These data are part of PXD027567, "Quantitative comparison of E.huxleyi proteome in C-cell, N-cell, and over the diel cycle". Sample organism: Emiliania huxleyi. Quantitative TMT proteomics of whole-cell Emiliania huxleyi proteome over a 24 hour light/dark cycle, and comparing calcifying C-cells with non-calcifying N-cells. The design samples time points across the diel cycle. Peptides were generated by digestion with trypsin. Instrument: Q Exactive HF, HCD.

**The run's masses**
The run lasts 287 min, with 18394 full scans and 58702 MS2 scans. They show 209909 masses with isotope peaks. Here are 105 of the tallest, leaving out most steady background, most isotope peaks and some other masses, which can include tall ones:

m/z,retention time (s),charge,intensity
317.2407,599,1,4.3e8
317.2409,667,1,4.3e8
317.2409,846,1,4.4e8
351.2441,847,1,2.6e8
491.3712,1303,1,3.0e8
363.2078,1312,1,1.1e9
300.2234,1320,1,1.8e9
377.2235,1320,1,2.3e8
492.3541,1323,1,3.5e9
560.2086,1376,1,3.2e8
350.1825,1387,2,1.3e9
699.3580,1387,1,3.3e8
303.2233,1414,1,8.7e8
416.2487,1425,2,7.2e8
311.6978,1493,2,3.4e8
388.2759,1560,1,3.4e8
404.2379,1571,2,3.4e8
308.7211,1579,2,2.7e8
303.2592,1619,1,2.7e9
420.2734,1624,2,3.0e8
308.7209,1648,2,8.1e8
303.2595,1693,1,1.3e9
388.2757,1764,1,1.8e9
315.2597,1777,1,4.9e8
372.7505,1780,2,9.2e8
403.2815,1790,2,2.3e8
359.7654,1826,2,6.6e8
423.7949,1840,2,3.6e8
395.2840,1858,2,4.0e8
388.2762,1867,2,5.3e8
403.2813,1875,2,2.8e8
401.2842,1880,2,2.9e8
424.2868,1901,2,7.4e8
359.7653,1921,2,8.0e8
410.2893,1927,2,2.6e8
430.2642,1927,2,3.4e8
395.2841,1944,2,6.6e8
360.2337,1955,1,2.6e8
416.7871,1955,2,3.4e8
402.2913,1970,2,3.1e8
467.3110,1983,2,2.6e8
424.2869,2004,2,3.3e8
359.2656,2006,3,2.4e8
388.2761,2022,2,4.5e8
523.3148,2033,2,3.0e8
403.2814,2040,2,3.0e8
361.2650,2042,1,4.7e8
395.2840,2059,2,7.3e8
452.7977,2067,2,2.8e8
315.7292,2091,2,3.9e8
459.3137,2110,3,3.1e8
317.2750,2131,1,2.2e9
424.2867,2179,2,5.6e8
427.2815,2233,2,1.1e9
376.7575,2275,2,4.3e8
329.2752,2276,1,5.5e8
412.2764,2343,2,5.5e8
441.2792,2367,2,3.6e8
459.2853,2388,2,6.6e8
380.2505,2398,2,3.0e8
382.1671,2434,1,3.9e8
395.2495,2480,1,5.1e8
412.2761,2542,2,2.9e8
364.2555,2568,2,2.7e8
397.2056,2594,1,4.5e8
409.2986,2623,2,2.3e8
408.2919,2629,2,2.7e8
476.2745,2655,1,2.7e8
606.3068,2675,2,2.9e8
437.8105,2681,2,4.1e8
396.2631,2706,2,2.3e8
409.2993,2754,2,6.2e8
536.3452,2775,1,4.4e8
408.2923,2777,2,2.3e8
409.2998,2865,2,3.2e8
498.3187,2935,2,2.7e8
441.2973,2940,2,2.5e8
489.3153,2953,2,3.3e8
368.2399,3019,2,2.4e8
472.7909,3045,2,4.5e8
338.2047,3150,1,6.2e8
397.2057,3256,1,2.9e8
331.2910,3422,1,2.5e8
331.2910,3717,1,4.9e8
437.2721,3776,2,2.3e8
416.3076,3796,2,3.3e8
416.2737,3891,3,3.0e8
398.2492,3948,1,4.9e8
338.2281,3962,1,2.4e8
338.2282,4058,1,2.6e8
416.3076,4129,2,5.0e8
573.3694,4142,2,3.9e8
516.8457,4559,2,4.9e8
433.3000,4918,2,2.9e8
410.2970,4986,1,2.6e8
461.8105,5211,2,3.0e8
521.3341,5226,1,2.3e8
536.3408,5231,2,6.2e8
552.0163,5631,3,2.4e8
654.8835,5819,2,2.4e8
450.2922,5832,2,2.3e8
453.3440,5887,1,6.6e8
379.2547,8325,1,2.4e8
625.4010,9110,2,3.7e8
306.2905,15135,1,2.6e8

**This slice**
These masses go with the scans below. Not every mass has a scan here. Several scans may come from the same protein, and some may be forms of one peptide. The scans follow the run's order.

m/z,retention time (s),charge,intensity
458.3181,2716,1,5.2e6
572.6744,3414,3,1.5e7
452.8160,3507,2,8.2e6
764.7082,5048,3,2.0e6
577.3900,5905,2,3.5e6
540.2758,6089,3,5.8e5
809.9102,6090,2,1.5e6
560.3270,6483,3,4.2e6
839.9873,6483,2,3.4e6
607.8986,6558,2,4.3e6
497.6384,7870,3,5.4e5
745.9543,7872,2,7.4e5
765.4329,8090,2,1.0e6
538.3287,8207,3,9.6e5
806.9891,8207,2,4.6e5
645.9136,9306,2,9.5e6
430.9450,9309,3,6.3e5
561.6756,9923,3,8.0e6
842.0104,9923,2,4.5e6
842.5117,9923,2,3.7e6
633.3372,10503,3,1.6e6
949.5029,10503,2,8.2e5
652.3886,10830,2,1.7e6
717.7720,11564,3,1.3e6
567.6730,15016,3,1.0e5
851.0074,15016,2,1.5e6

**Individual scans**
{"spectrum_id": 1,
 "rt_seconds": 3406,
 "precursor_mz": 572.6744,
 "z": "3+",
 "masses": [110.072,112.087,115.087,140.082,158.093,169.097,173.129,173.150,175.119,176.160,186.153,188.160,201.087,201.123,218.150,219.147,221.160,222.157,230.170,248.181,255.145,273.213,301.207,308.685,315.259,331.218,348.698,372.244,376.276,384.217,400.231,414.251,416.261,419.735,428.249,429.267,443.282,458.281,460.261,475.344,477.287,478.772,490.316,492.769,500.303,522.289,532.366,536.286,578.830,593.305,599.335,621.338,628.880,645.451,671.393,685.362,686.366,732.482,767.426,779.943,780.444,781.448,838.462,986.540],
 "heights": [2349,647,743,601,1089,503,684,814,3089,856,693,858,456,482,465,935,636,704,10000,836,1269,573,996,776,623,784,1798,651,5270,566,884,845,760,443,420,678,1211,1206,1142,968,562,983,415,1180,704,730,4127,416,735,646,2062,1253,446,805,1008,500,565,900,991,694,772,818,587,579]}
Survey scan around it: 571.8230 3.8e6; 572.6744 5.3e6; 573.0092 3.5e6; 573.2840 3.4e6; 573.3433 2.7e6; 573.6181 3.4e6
Putative peptide: (+229.16)-TERPAAESLGVK(+229.16) - 99%
Protein: Uncharacterized protein (EMIHUDRAFT_444719, R1CC10)
Peak annotations:
Imm-R-NH3: 112.087
tag ion: 230.170
b3++: 308.685
b1: 331.218
b4-NH3++: 348.698
y1: 376.276
b5-NH3++: 384.217
b6-NH3++: 419.735
b6++: 428.249
b2: 460.261
y2: 475.344
b7++: 492.769
y3: 532.366
b8++: 536.286
b3-NH3: 599.335
b10++: 621.338
y10++: 628.880
y4: 645.451
y5: 732.482
b5-NH3: 767.426
b6-NH3: 838.462

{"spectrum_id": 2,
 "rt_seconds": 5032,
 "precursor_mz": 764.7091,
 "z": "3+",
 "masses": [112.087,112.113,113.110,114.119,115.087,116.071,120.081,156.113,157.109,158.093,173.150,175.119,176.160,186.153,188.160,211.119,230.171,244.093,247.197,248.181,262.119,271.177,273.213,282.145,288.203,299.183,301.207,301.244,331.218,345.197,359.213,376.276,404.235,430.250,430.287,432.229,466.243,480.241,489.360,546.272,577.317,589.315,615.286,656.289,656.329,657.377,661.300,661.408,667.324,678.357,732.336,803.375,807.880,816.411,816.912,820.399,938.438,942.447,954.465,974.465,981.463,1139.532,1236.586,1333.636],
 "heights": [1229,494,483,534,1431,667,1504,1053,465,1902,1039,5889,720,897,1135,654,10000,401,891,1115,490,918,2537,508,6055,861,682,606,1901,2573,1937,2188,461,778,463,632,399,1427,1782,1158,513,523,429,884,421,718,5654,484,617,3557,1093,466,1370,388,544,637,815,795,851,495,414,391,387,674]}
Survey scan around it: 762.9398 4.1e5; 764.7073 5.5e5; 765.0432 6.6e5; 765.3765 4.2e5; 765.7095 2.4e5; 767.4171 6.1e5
Putative peptide: (+229.16)-DSNDAARPPSATSDFNELR - 99%
Protein: catechol O-methyltransferase (EMIHUDRAFT_433509, R1FX02)
Peak annotations:
Imm-R-NH3: 112.087
Imm-F: 120.081
y1-H2O: 157.109
y1-NH3: 158.093
y1: 175.119
tag ion: 230.171
int(NE): 244.093
int(FN): 262.119
y2-NH3: 271.177
int(PPS): 282.145
y2: 288.203
int(AAR): 299.183
b1: 345.197
a2: 404.235
b2: 432.229
b7++: 480.241
b3: 546.272
b11++: 656.329
b4: 661.300
y12++: 667.324
y5: 678.357
b5: 732.336
b6: 803.375
b14++: 807.880
y15++: 816.411
y15++ 13C: 816.912
b16++: 938.438
b7-NH3: 942.447
y18++: 974.465
y8: 981.463
y10: 1139.532
y11: 1236.586
y12: 1333.636

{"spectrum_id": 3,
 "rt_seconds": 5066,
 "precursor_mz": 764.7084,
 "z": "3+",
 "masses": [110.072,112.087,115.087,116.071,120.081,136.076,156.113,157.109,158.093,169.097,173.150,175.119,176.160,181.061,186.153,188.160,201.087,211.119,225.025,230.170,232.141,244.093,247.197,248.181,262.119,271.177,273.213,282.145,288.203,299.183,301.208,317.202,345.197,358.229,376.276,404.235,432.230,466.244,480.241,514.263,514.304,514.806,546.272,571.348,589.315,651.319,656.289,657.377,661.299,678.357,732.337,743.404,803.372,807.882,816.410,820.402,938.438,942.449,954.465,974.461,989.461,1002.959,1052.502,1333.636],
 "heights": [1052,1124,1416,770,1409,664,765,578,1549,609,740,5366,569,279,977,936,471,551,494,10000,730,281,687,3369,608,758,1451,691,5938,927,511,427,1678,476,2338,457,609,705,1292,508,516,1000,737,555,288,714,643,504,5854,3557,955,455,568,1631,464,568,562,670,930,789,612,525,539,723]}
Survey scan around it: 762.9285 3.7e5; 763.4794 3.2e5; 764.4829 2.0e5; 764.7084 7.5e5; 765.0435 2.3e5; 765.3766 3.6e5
Same precursor as scan 2. Shared peaks include that scan's b14++, b16++, y1, y2, y5, y12, y15++ and y18++.
Putative peptide: (+229.16)-DSNDAARPPSATSDFNELR - 99%
Protein: catechol O-methyltransferase (EMIHUDRAFT_433509, R1FX02)
Peak annotations:
Imm-R-NH3: 112.087
Imm-F: 120.081
y1-H2O: 157.109
y1-NH3: 158.093
y1: 175.119
tag ion: 230.170
int(NE): 244.093
int(FN): 262.119
y2-NH3: 271.177
int(PPS): 282.145
y2: 288.203
int(AAR): 299.183
a1: 317.202
b1: 345.197
a2: 404.235
b2: 432.230
b7++: 480.241
y4-NH3: 514.263
b3: 546.272
b4: 661.299
y5: 678.357
b5: 732.337
b6: 803.372
b14++: 807.882
y15++: 816.410
b16++: 938.438
b7-NH3: 942.449
y18++: 974.461
b17++: 1002.959
y9: 1052.502
y12: 1333.636

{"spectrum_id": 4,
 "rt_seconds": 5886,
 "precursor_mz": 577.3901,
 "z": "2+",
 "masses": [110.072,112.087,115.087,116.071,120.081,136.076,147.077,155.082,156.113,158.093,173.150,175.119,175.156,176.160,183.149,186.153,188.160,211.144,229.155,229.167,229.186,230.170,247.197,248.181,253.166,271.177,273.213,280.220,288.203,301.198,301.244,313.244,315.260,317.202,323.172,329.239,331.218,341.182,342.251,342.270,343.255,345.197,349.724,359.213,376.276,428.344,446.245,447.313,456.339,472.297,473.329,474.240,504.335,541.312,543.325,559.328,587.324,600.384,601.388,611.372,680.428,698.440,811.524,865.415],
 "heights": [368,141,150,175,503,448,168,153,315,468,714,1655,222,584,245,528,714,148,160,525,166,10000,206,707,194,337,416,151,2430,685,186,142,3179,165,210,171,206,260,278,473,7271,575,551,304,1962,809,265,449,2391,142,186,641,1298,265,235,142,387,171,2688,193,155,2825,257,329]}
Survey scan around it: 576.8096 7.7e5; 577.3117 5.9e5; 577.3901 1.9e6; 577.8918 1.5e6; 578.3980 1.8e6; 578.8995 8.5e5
Putative peptide: (+229.16)-LLPPGAK(+229.16) - 99%
Protein: catechol O-methyltransferase (EMIHUDRAFT_433509, R1FX02)
Peak annotations:
int(PG): 155.082
int(LP-CO): 183.149
int(LP): 211.144
tag ion: 230.170
y4++: 301.198
a1: 315.260
int(PPGA): 323.172
b1: 343.255
y5++: 349.724
y1: 376.276
a2: 428.344
y2: 447.313
b2: 456.339
y3: 504.335
y4: 601.388
y5: 698.440
y6: 811.524

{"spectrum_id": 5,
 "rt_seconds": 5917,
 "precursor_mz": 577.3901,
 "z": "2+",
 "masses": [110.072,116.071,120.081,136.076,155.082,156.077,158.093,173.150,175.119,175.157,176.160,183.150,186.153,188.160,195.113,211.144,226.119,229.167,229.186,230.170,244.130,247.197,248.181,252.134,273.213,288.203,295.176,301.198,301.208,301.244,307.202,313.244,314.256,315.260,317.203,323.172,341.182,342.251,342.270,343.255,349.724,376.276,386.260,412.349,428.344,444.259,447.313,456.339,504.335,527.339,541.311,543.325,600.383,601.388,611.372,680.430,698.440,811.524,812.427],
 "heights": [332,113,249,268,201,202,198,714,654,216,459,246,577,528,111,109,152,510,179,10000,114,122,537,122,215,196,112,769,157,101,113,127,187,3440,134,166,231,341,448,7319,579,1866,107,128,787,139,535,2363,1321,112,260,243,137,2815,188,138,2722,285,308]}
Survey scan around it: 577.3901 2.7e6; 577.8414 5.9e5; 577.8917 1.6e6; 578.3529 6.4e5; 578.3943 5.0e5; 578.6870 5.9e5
The same precursor as scan 4. Shared peaks include that scan's y1, y2, y3, y4, y4++, y5, y5++ and y6.
Putative peptide: (+229.16)-LLPPGAK(+229.16) - 99%
Protein: catechol O-methyltransferase (EMIHUDRAFT_433509, R1FX02)
Peak annotations:
int(PG): 155.082
int(LP-CO): 183.150
int(PP): 195.113
int(LP): 211.144
int(PGA): 226.119
tag ion: 230.170
int(PPG): 252.134
y4++: 301.198
a1: 315.260
int(PPGA): 323.172
b1: 343.255
y5++: 349.724
y1: 376.276
a2: 428.344
y2: 447.313
b2: 456.339
y3: 504.335
y4: 601.388
y5: 698.440
y6: 811.524

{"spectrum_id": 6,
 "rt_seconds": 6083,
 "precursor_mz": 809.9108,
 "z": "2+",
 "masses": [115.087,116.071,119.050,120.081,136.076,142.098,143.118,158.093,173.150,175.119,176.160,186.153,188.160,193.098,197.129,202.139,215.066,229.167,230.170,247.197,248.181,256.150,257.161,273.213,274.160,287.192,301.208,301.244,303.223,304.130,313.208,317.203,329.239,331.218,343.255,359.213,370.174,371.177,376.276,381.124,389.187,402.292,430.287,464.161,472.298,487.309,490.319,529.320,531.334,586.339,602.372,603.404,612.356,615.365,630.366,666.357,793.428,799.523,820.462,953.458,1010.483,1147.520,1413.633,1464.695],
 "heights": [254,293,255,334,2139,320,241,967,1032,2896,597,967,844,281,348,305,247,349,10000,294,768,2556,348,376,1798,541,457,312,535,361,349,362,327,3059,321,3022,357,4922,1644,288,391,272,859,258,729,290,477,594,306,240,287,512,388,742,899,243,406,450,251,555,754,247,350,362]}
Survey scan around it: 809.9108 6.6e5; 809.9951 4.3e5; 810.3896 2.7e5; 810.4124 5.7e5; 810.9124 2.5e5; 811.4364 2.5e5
Putative peptide: (+229.16)-ELGTYC(+57.02)GYTAVR - 99%
Protein: catechol O-methyltransferase (EMIHUDRAFT_433509, R1FX02)
Peak annotations:
Imm-Y: 136.076
y1-NH3: 158.093
y1: 175.119
tag ion: 230.170
y2-NH3: 257.161
a1: 331.218
b1: 359.213
int(YC(+57.02)G): 381.124
b2: 472.298
b3: 529.320
a4: 602.372
b4-H2O: 612.356
b4: 630.366
y6: 666.357
b5: 793.428
b6: 953.458
b7: 1010.483
y10: 1147.520

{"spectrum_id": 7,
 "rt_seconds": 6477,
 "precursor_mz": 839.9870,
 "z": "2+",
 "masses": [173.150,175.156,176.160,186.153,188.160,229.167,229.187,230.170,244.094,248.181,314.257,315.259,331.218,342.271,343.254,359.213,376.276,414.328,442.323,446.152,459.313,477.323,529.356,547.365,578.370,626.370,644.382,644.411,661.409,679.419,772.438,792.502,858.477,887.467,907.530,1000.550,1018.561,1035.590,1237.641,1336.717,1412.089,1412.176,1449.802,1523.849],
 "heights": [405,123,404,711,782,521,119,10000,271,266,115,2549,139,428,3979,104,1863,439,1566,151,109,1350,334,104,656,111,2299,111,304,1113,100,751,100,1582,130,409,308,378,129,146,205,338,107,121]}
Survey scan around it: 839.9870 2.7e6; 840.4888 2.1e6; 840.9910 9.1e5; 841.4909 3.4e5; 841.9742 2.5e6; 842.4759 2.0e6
Putative peptide: (+229.16)-IVSDQDITTTK(+229.16) - 99%
Protein: catechol O-methyltransferase (EMIHUDRAFT_433509, R1FX02)
Peak annotations:
tag ion: 230.170
int(DQ): 244.094
a1: 315.259
b1: 343.254
y1: 376.276
a2: 414.328
b2: 442.323
int(SDQD): 446.152
y2-H2O: 459.313
y2: 477.323
b3: 529.356
y3: 578.370
b4-H2O: 626.370
b4: 644.382
y4-H2O: 661.409
y4: 679.419
b5: 772.438
y5: 792.502
b6: 887.467
y6: 907.530
b7: 1000.550
y7-NH3: 1018.561
y7: 1035.590
y9: 1237.641
y10: 1336.717

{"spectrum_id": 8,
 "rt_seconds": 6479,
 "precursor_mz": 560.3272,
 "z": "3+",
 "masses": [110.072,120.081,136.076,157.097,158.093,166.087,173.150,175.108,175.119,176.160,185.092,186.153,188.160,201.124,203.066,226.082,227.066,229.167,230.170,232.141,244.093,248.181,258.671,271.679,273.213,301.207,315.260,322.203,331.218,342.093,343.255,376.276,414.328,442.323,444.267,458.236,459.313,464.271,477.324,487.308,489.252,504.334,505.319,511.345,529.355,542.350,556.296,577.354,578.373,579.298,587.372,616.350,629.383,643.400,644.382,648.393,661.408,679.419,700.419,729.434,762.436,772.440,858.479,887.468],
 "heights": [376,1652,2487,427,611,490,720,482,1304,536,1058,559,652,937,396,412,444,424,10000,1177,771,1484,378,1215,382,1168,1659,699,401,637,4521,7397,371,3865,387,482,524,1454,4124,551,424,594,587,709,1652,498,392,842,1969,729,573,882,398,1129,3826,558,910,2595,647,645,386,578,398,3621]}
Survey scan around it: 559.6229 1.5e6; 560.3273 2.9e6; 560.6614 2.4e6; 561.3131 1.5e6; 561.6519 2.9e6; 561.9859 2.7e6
The same neutral mass as scan 7, at another charge and at about the same time. The peaks in common include that scan's b3, b4, b5, b6, y1, y2, y3 and y4.
Putative peptide: (+229.16)-IVSDQDITTTK(+229.16) - 99%
Protein: catechol O-methyltransferase (EMIHUDRAFT_433509, R1FX02)
Peak annotations:
int(SD): 203.066
tag ion: 230.170
int(DQ): 244.093
a1: 315.260
b1: 343.255
y1: 376.276
a2: 414.328
b2: 442.323
y2-H2O: 459.313
y2: 477.324
b3-H2O: 511.345
b3: 529.355
y3: 578.373
b4: 644.382
y4-H2O: 661.408
y4: 679.419
b5: 772.440
b6: 887.468

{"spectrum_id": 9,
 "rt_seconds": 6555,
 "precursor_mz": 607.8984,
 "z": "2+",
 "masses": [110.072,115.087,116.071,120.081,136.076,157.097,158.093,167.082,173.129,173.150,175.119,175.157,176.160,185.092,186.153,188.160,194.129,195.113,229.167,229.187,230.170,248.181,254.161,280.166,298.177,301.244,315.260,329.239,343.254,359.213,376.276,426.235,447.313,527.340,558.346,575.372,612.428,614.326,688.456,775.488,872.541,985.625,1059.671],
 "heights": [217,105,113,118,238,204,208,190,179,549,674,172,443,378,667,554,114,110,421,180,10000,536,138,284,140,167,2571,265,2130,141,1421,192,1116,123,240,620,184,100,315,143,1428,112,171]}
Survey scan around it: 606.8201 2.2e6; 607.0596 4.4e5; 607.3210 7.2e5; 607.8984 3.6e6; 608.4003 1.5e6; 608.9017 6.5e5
Putative peptide: (+229.16)-LPSIQAK(+229.16) - 99%
Protein: catechol O-methyltransferase (EMIHUDRAFT_433509, R1FX02)
Peak annotations:
tag ion: 230.170
int(PSI-H2O): 280.166
int(PSI): 298.177
a1: 315.260
b1: 343.254
y1: 376.276
int(PSIQ): 426.235
y2: 447.313
b3: 527.340
y3-NH3: 558.346
y3: 575.372
y4: 688.456
y5: 775.488
y6: 872.541

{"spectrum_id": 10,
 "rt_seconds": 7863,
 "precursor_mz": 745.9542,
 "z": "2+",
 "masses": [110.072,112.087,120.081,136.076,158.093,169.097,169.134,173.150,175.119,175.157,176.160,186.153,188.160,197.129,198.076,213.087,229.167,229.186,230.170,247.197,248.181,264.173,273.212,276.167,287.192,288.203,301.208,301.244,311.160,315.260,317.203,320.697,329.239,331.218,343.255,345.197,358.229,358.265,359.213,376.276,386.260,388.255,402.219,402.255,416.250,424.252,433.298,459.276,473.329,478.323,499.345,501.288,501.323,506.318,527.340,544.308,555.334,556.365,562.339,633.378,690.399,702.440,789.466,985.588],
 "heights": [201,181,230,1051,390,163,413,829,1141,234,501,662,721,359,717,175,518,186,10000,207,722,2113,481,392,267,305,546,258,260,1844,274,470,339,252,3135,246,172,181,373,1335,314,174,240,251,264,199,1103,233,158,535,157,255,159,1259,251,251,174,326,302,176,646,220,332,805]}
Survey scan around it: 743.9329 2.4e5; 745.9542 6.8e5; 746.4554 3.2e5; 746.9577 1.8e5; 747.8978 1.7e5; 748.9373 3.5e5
Putative peptide: (+229.16)-LYPVVGAEGK(+229.16) - 99%
Protein: C-type lectin domain-containing protein (EMIHUDRAFT_238558, R1EU76)
Peak annotations:
Imm-Y: 136.076
tag ion: 230.170
a1: 315.260
b1: 343.255
y1-H2O: 358.265
y1: 376.276
y2: 433.298
a2: 478.323
b2: 506.318
y3: 562.339
y4: 633.378
y5: 690.399
b4: 702.440
y6: 789.466
y8: 985.588

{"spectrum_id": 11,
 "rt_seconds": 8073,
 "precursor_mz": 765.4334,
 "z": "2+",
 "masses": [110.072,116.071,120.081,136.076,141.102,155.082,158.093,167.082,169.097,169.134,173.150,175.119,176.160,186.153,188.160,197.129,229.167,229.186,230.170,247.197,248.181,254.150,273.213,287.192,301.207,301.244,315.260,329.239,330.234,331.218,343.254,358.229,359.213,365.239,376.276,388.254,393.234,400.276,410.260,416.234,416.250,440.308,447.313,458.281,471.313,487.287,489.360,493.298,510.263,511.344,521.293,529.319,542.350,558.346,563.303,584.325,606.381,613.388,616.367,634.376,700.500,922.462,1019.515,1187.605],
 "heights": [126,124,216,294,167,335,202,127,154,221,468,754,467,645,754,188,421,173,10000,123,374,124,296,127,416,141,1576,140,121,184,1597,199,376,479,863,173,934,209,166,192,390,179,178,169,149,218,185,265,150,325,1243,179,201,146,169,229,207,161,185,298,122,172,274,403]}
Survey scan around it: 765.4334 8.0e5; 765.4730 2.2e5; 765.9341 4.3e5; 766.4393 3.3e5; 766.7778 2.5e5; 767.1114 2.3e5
Putative peptide: (+229.16)-LPAPPGTSLYER - 55%
Protein: Regulator of chromosome condensation (EMIHUDRAFT_99853, R1EZF4), if the peptide is right
Peak annotations:
Imm-Y: 136.076
y1-NH3: 158.093
y1: 175.119
tag ion: 230.170
a1: 315.260
b1: 343.254
b2: 440.308
y9++: 510.263
b3: 511.344
y8: 922.462
y9: 1019.515
y11: 1187.605

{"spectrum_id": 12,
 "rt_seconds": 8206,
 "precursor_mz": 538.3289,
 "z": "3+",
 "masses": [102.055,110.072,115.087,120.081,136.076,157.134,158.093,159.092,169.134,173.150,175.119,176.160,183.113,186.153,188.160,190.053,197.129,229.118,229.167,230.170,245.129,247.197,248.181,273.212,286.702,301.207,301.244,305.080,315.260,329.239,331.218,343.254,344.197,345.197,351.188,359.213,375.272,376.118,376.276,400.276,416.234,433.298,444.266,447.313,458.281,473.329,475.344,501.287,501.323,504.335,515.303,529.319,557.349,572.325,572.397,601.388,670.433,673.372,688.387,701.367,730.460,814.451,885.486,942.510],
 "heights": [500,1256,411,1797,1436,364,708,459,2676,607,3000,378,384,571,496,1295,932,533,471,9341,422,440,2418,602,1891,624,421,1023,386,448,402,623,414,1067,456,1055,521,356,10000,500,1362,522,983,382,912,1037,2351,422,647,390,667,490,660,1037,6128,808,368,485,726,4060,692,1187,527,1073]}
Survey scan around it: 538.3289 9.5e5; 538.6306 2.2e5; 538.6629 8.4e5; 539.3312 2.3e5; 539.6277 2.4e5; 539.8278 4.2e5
Putative peptide: (+229.16)-EVGGELAGVPVK(+229.16) - 99%
Protein: Regulator of chromosome condensation (EMIHUDRAFT_99853, R1EZF4)
Peak annotations:
Imm-E: 102.055
tag ion: 230.170
y3++: 286.702
a1: 331.218
b1: 359.213
y1: 376.276
b2: 458.281
y2: 475.344
b3: 515.303
b4: 572.325
y3: 572.397
a5: 673.372
b5: 701.367
b6: 814.451
b7: 885.486
b8: 942.510

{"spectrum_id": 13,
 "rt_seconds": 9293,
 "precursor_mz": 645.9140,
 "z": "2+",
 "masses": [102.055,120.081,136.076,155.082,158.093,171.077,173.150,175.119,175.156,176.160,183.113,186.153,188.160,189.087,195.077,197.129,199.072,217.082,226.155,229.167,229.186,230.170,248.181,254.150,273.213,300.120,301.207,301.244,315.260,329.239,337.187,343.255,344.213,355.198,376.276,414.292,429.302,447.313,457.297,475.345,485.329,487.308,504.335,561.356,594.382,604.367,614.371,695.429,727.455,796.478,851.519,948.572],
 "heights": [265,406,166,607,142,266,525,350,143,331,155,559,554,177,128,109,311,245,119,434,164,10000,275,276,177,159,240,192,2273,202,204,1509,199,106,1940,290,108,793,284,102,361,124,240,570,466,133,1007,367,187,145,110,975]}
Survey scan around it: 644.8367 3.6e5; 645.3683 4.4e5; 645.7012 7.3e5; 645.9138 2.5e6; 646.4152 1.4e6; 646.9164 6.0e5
Putative peptide: (+229.16)-IPGVTFAK(+229.16) - 99%
Protein: Uncharacterized protein (EMIHUDRAFT_444719, R1CC10)
Peak annotations:
Imm-F: 120.081
tag ion: 230.170
int(PGV): 254.150
a1: 315.260
b1: 343.255
int(PGVT): 355.198
y1: 376.276
y2-H2O: 429.302
y2: 447.313
y3: 594.382
y4: 695.429
y6: 851.519
y7: 948.572

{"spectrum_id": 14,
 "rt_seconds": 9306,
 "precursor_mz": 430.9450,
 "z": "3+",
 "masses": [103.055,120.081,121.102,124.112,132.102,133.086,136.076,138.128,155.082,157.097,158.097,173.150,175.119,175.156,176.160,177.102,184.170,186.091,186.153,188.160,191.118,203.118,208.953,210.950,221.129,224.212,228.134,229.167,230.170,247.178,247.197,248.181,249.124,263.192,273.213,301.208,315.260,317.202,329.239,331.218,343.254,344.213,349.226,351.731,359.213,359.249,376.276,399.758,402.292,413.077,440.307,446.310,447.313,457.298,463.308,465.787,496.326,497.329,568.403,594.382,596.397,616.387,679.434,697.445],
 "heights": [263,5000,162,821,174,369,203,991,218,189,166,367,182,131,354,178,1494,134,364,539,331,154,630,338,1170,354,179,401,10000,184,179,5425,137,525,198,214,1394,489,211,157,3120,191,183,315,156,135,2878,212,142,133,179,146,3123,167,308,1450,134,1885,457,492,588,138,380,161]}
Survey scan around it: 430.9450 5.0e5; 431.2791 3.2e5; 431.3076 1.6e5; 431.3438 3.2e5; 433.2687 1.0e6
The same neutral mass as scan 13, at another charge and at about the same time. The peaks in common include that scan's b1, y1, y2 and y3.
Putative peptide: (+229.16)-IPGVTFAK(+229.16) - 99%
Protein: Uncharacterized protein (EMIHUDRAFT_444719, R1CC10)
Peak annotations:
Imm-F: 120.081
tag ion: 230.170
a1: 315.260
b1: 343.254
y1-NH3: 359.249
y1: 376.276
b2: 440.307
y2: 447.313
y7-H2O++: 465.787
b3: 497.329
a4: 568.403
y3: 594.382
b4: 596.397
b5-H2O: 679.434
b5: 697.445

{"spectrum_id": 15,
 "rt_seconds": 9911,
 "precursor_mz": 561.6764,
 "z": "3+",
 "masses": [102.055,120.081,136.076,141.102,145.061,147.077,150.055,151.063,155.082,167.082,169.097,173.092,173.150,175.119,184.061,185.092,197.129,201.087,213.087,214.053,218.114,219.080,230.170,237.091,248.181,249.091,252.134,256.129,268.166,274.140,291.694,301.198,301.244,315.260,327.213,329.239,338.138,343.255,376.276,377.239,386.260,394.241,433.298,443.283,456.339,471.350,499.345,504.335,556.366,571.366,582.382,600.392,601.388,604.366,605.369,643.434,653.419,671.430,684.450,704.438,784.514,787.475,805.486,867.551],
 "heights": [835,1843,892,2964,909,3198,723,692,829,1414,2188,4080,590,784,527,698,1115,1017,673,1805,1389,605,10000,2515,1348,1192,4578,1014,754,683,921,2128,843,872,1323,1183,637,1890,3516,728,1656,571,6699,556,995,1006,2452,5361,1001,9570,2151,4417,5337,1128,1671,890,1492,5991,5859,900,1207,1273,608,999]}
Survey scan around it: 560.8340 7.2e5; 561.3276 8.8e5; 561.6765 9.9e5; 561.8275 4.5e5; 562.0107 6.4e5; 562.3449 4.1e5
Putative peptide: (+229.16)-LIDLPATEPAGK(+229.16) - 99%
Protein: Uncharacterized protein (EMIHUDRAFT_444719, R1CC10)
Peak annotations:
Imm-E: 102.055
tag ion: 230.170
y4++: 301.198
a1: 315.260
b1: 343.255
y1: 376.276
y2: 433.298
b2: 456.339
y3: 504.335
b3: 571.366
y4: 601.388
b4: 684.450

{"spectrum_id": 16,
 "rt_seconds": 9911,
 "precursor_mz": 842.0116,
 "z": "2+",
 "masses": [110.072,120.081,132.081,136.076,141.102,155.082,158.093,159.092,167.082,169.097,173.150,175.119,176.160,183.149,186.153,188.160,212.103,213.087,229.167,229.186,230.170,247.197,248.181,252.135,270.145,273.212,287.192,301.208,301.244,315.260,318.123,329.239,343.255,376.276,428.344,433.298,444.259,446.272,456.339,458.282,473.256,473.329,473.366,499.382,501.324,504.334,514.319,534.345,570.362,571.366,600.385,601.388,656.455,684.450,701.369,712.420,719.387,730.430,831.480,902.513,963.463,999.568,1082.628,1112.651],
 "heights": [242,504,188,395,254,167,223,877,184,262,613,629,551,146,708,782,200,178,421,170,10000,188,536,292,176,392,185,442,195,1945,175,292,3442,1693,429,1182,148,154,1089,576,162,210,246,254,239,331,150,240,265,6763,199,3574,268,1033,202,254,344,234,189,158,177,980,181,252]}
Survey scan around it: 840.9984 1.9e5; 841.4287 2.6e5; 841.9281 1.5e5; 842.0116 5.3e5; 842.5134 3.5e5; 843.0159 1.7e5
Same neutral mass as scan 15, at another charge and at about the same time. The peaks in common include that scan's b1, b2, b3, b4, y1, y2, y3 and y4.
Putative peptide: (+229.16)-LIDLPATEPAGK(+229.16) - 99%
Protein: Uncharacterized protein (EMIHUDRAFT_444719, R1CC10)
Peak annotations:
int(PA-CO): 141.102
int(PA): 169.097
tag ion: 230.170
int(PAT-H2O): 252.135
int(PAT): 270.145
a1: 315.260
b1: 343.255
y1: 376.276
a2: 428.344
y2: 433.298
b2: 456.339
y3: 504.334
b3: 571.366
y4: 601.388
a4: 656.455
b4: 684.450
y5-H2O: 712.420
y5: 730.430
y6: 831.480
y7: 902.513
y8: 999.568
b8: 1082.628
y9: 1112.651

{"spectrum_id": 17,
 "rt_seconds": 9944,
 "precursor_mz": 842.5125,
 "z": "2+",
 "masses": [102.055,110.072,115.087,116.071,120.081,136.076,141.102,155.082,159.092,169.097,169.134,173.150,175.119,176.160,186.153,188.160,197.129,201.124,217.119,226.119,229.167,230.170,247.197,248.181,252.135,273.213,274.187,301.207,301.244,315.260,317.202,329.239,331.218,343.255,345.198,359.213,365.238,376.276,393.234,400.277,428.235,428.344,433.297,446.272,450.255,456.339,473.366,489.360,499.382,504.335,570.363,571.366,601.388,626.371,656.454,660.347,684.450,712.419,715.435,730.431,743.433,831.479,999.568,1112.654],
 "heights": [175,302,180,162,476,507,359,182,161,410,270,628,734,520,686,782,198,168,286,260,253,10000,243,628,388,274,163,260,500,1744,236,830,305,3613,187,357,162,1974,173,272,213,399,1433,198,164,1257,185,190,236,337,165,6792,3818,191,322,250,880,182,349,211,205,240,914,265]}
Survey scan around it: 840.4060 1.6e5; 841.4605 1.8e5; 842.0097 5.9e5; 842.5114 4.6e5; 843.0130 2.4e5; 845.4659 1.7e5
Putative peptide: (+229.16)-LIDLPATEPAGK(+229.16) isolated at M+1 - 99%
Protein: Uncharacterized protein (EMIHUDRAFT_444719, R1CC10)
Peak annotations:
Imm-E: 102.055
int(PA-CO): 141.102
int(PA): 169.097
int(PAG): 226.119
tag ion: 230.170
a1: 315.260
b1: 343.255
y1: 376.276
a2: 428.344
y2: 433.297
b2: 456.339
y3: 504.335
b3: 571.366
y4: 601.388
a4: 656.454
b4: 684.450
y5-H2O: 712.419
y5: 730.431
y6: 831.479
y8: 999.568
y9: 1112.654

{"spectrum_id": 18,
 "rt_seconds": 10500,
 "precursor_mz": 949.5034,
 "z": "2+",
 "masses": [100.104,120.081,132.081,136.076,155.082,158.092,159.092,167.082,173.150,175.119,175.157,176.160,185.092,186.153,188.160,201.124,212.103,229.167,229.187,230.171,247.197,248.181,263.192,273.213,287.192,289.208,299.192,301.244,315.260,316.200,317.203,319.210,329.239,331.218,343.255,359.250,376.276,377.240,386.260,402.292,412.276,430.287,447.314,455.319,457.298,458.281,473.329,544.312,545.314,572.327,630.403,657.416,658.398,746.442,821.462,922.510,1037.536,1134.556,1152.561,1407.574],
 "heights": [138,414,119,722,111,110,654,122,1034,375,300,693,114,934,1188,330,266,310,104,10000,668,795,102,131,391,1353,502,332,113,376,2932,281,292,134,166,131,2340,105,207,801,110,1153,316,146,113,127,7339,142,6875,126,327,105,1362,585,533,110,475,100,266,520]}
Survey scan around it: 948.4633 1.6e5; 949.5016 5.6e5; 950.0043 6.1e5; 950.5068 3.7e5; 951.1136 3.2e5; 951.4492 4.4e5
Putative peptide: (+229.16)-SIDIYTDDSWPK(+229.16) - 99%
Protein: Uncharacterized protein (EMIHUDRAFT_444719, R1CC10)
Peak annotations:
Imm-Y: 136.076
Imm-W: 159.092
tag ion: 230.171
a1: 289.208
b1: 317.203
y1-NH3: 359.250
y1: 376.276
a2: 402.292
b2-H2O: 412.276
b2: 430.287
y2-H2O: 455.319
y2: 473.329
b3: 545.314
a4: 630.403
b4: 658.398
y4: 746.442
b5: 821.462
b6: 922.510
b7: 1037.536
b8-H2O: 1134.556
b8: 1152.561

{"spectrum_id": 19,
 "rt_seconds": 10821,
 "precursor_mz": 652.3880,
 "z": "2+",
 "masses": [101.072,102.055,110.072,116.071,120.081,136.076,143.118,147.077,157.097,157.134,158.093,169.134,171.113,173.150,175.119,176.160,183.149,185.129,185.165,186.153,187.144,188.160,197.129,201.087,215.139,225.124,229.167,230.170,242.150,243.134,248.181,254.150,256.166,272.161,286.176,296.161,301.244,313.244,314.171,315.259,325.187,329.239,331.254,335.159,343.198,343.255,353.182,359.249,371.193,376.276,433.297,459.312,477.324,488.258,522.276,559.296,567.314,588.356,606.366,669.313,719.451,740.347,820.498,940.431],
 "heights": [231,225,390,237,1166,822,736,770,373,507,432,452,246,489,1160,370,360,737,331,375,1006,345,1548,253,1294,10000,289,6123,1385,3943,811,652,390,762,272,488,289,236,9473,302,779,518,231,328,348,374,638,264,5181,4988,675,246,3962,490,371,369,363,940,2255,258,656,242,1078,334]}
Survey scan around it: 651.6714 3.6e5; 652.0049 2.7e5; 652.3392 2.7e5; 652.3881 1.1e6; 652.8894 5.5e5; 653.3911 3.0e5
Putative peptide: (+42.01)-SLAGITLETK(+229.16) - 99%
Protein: Alkyl hydroperoxide reductase subunit C/ Thiol specific antioxidant domain-containing protein (EMIHUDRAFT_104940, R1DJ14)
Peak annotations:
a1: 102.055
int(GI-CO): 143.118
int(LA-CO): 157.134
int(GI): 171.113
int(LA): 185.129
a2: 215.139
b2-H2O: 225.124
tag ion: 230.170
int(LAG): 242.150
b2: 243.134
int(GIT-H2O): 254.150
int(GIT): 272.161
a3: 286.176
b3-H2O: 296.161
b3: 314.171
a4: 343.198
b4-H2O: 353.182
y1-NH3: 359.249
b4: 371.193
y1: 376.276
y2-H2O: 459.312
y2: 477.324
b6-H2O: 567.314
y3-H2O: 588.356
y3: 606.366
y4: 719.451
y5: 820.498

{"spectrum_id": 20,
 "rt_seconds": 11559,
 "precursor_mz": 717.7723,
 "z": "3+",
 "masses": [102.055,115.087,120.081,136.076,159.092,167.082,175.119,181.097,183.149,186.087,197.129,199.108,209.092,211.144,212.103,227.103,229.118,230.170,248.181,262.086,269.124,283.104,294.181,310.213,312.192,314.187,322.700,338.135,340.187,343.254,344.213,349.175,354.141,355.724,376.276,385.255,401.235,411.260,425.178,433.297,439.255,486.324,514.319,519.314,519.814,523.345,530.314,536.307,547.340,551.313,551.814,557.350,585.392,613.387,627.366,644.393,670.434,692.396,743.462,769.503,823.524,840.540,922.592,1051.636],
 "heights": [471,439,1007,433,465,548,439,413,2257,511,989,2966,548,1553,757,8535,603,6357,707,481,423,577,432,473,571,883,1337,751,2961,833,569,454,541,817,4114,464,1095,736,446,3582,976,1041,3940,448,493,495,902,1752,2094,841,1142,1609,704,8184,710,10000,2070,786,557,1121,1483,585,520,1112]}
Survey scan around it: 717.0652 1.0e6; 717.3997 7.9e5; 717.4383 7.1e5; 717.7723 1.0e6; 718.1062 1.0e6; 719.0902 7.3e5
Putative peptide: (+229.16)-GGGLVQGRPRGAGLAAAALAR isolated at M+3 - 50%
Protein: Uncharacterized protein (EMIHUDRAFT_444719, R1CC10), if the peptide is right
Peak annotations:
y1: 175.119
tag ion: 230.170
b2: 344.213
b3: 401.235
a4: 486.324
b4: 514.319
a5: 585.392
b5: 613.387

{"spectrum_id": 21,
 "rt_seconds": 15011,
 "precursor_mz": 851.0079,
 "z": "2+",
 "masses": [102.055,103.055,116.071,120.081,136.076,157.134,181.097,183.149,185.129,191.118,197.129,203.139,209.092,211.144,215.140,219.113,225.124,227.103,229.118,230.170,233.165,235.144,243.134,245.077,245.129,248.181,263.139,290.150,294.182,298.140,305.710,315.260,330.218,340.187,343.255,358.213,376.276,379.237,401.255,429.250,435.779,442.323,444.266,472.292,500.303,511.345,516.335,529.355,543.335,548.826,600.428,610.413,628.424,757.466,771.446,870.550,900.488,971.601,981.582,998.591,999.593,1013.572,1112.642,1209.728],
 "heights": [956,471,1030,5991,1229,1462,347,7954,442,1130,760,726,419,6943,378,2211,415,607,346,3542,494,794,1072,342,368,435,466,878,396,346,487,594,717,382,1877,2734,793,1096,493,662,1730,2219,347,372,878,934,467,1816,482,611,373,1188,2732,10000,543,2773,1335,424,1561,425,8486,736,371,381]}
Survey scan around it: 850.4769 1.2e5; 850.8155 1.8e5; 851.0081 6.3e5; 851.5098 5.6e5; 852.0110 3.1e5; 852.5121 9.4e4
Putative peptide: (+229.16)-LVSVEIEPLFAAIA - 99%
Protein: catechol O-methyltransferase (EMIHUDRAFT_433509, R1FX02)
Peak annotations:
Imm-E: 102.055
Imm-F: 120.081
int(PL-CO): 183.149
y2-H2O: 185.129
int(FA-CO): 191.118
y2: 203.139
int(EP-H2O): 209.092
int(PL): 211.144
int(EI-CO): 215.140
int(FA): 219.113
int(EI-H2O): 225.124
int(EP): 227.103
int(VE): 229.118
tag ion: 230.170
int(EI): 243.134
int(FAA): 290.150
a1: 315.260
int(IEP): 340.187
b1: 343.255
int(PLF): 358.213
int(PLFA): 429.250
b2: 442.323
b3-H2O: 511.345
b3: 529.355
a4: 600.428
b4-H2O: 610.413
b4: 628.424
b5: 757.466
b6: 870.550
a7: 971.601
b7-H2O: 981.582
b7: 999.593
b9: 1209.728

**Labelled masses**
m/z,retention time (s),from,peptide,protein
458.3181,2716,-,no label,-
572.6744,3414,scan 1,(+229.16)-TERPAAESLGVK(+229.16),Uncharacterized protein (R1CC10)
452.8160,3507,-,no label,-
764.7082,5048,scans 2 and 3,(+229.16)-DSNDAARPPSATSDFNELR,catechol O-methyltransferase (R1FX02)
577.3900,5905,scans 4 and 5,(+229.16)-LLPPGAK(+229.16),catechol O-methyltransferase (R1FX02)
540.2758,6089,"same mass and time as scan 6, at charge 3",(+229.16)-ELGTYC(+57.02)GYTAVR,catechol O-methyltransferase (R1FX02)
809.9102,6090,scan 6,(+229.16)-ELGTYC(+57.02)GYTAVR,catechol O-methyltransferase (R1FX02)
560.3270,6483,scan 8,(+229.16)-IVSDQDITTTK(+229.16),catechol O-methyltransferase (R1FX02)
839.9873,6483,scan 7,(+229.16)-IVSDQDITTTK(+229.16),catechol O-methyltransferase (R1FX02)
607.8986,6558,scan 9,(+229.16)-LPSIQAK(+229.16),catechol O-methyltransferase (R1FX02)
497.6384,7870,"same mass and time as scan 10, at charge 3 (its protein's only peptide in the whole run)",(+229.16)-LYPVVGAEGK(+229.16),C-type lectin domain-containing protein (R1EU76) (rests on one peptide)
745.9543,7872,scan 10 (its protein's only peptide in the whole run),(+229.16)-LYPVVGAEGK(+229.16),C-type lectin domain-containing protein (R1EU76) (rests on one peptide)
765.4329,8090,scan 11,(+229.16)-LPAPPGTSLYER (uncertain),"Regulator of chromosome condensation (R1EZF4), if the peptide is right"
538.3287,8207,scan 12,(+229.16)-EVGGELAGVPVK(+229.16),Regulator of chromosome condensation (R1EZF4)
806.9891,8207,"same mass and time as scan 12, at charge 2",(+229.16)-EVGGELAGVPVK(+229.16),Regulator of chromosome condensation (R1EZF4)
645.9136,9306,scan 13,(+229.16)-IPGVTFAK(+229.16),Uncharacterized protein (R1CC10)
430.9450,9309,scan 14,(+229.16)-IPGVTFAK(+229.16),Uncharacterized protein (R1CC10)
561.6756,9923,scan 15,(+229.16)-LIDLPATEPAGK(+229.16),Uncharacterized protein (R1CC10)
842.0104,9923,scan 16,(+229.16)-LIDLPATEPAGK(+229.16),Uncharacterized protein (R1CC10)
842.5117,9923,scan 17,(+229.16)-LIDLPATEPAGK(+229.16) isolated at M+1,Uncharacterized protein (R1CC10)
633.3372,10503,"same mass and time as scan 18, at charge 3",(+229.16)-SIDIYTDDSWPK(+229.16),Uncharacterized protein (R1CC10)
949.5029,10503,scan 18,(+229.16)-SIDIYTDDSWPK(+229.16),Uncharacterized protein (R1CC10)
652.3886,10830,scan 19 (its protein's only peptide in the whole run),(+42.01)-SLAGITLETK(+229.16),Alkyl hydroperoxide reductase subunit C/ Thiol specific antioxidant domain-containing protein (R1DJ14) (rests on one peptide)
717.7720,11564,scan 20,(+229.16)-GGGLVQGRPRGAGLAAAALAR isolated at M+3 (only a guess),"Uncharacterized protein (R1CC10), if the peptide is right"
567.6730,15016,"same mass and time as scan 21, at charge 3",(+229.16)-LVSVEIEPLFAAIA,catechol O-methyltransferase (R1FX02)
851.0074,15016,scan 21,(+229.16)-LVSVEIEPLFAAIA,catechol O-methyltransferase (R1FX02)

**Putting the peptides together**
- Scans 1, 13, 14, 15, 16, 17 and 18: 4 peptides of Uncharacterized protein (EMIHUDRAFT_444719, R1CC10). These scans cover residues 203-210, 229-240 and 264-287 of its 582 residues. Scan 20 may belong here too.
- Scans 2, 3, 4, 5, 6, 7, 8, 9 and 21: 6 peptides of catechol O-methyltransferase (EMIHUDRAFT_433509, R1FX02). These scans cover residues 48-66, 132-143, 147-167, 191-197 and 265-275 of its 293 residues.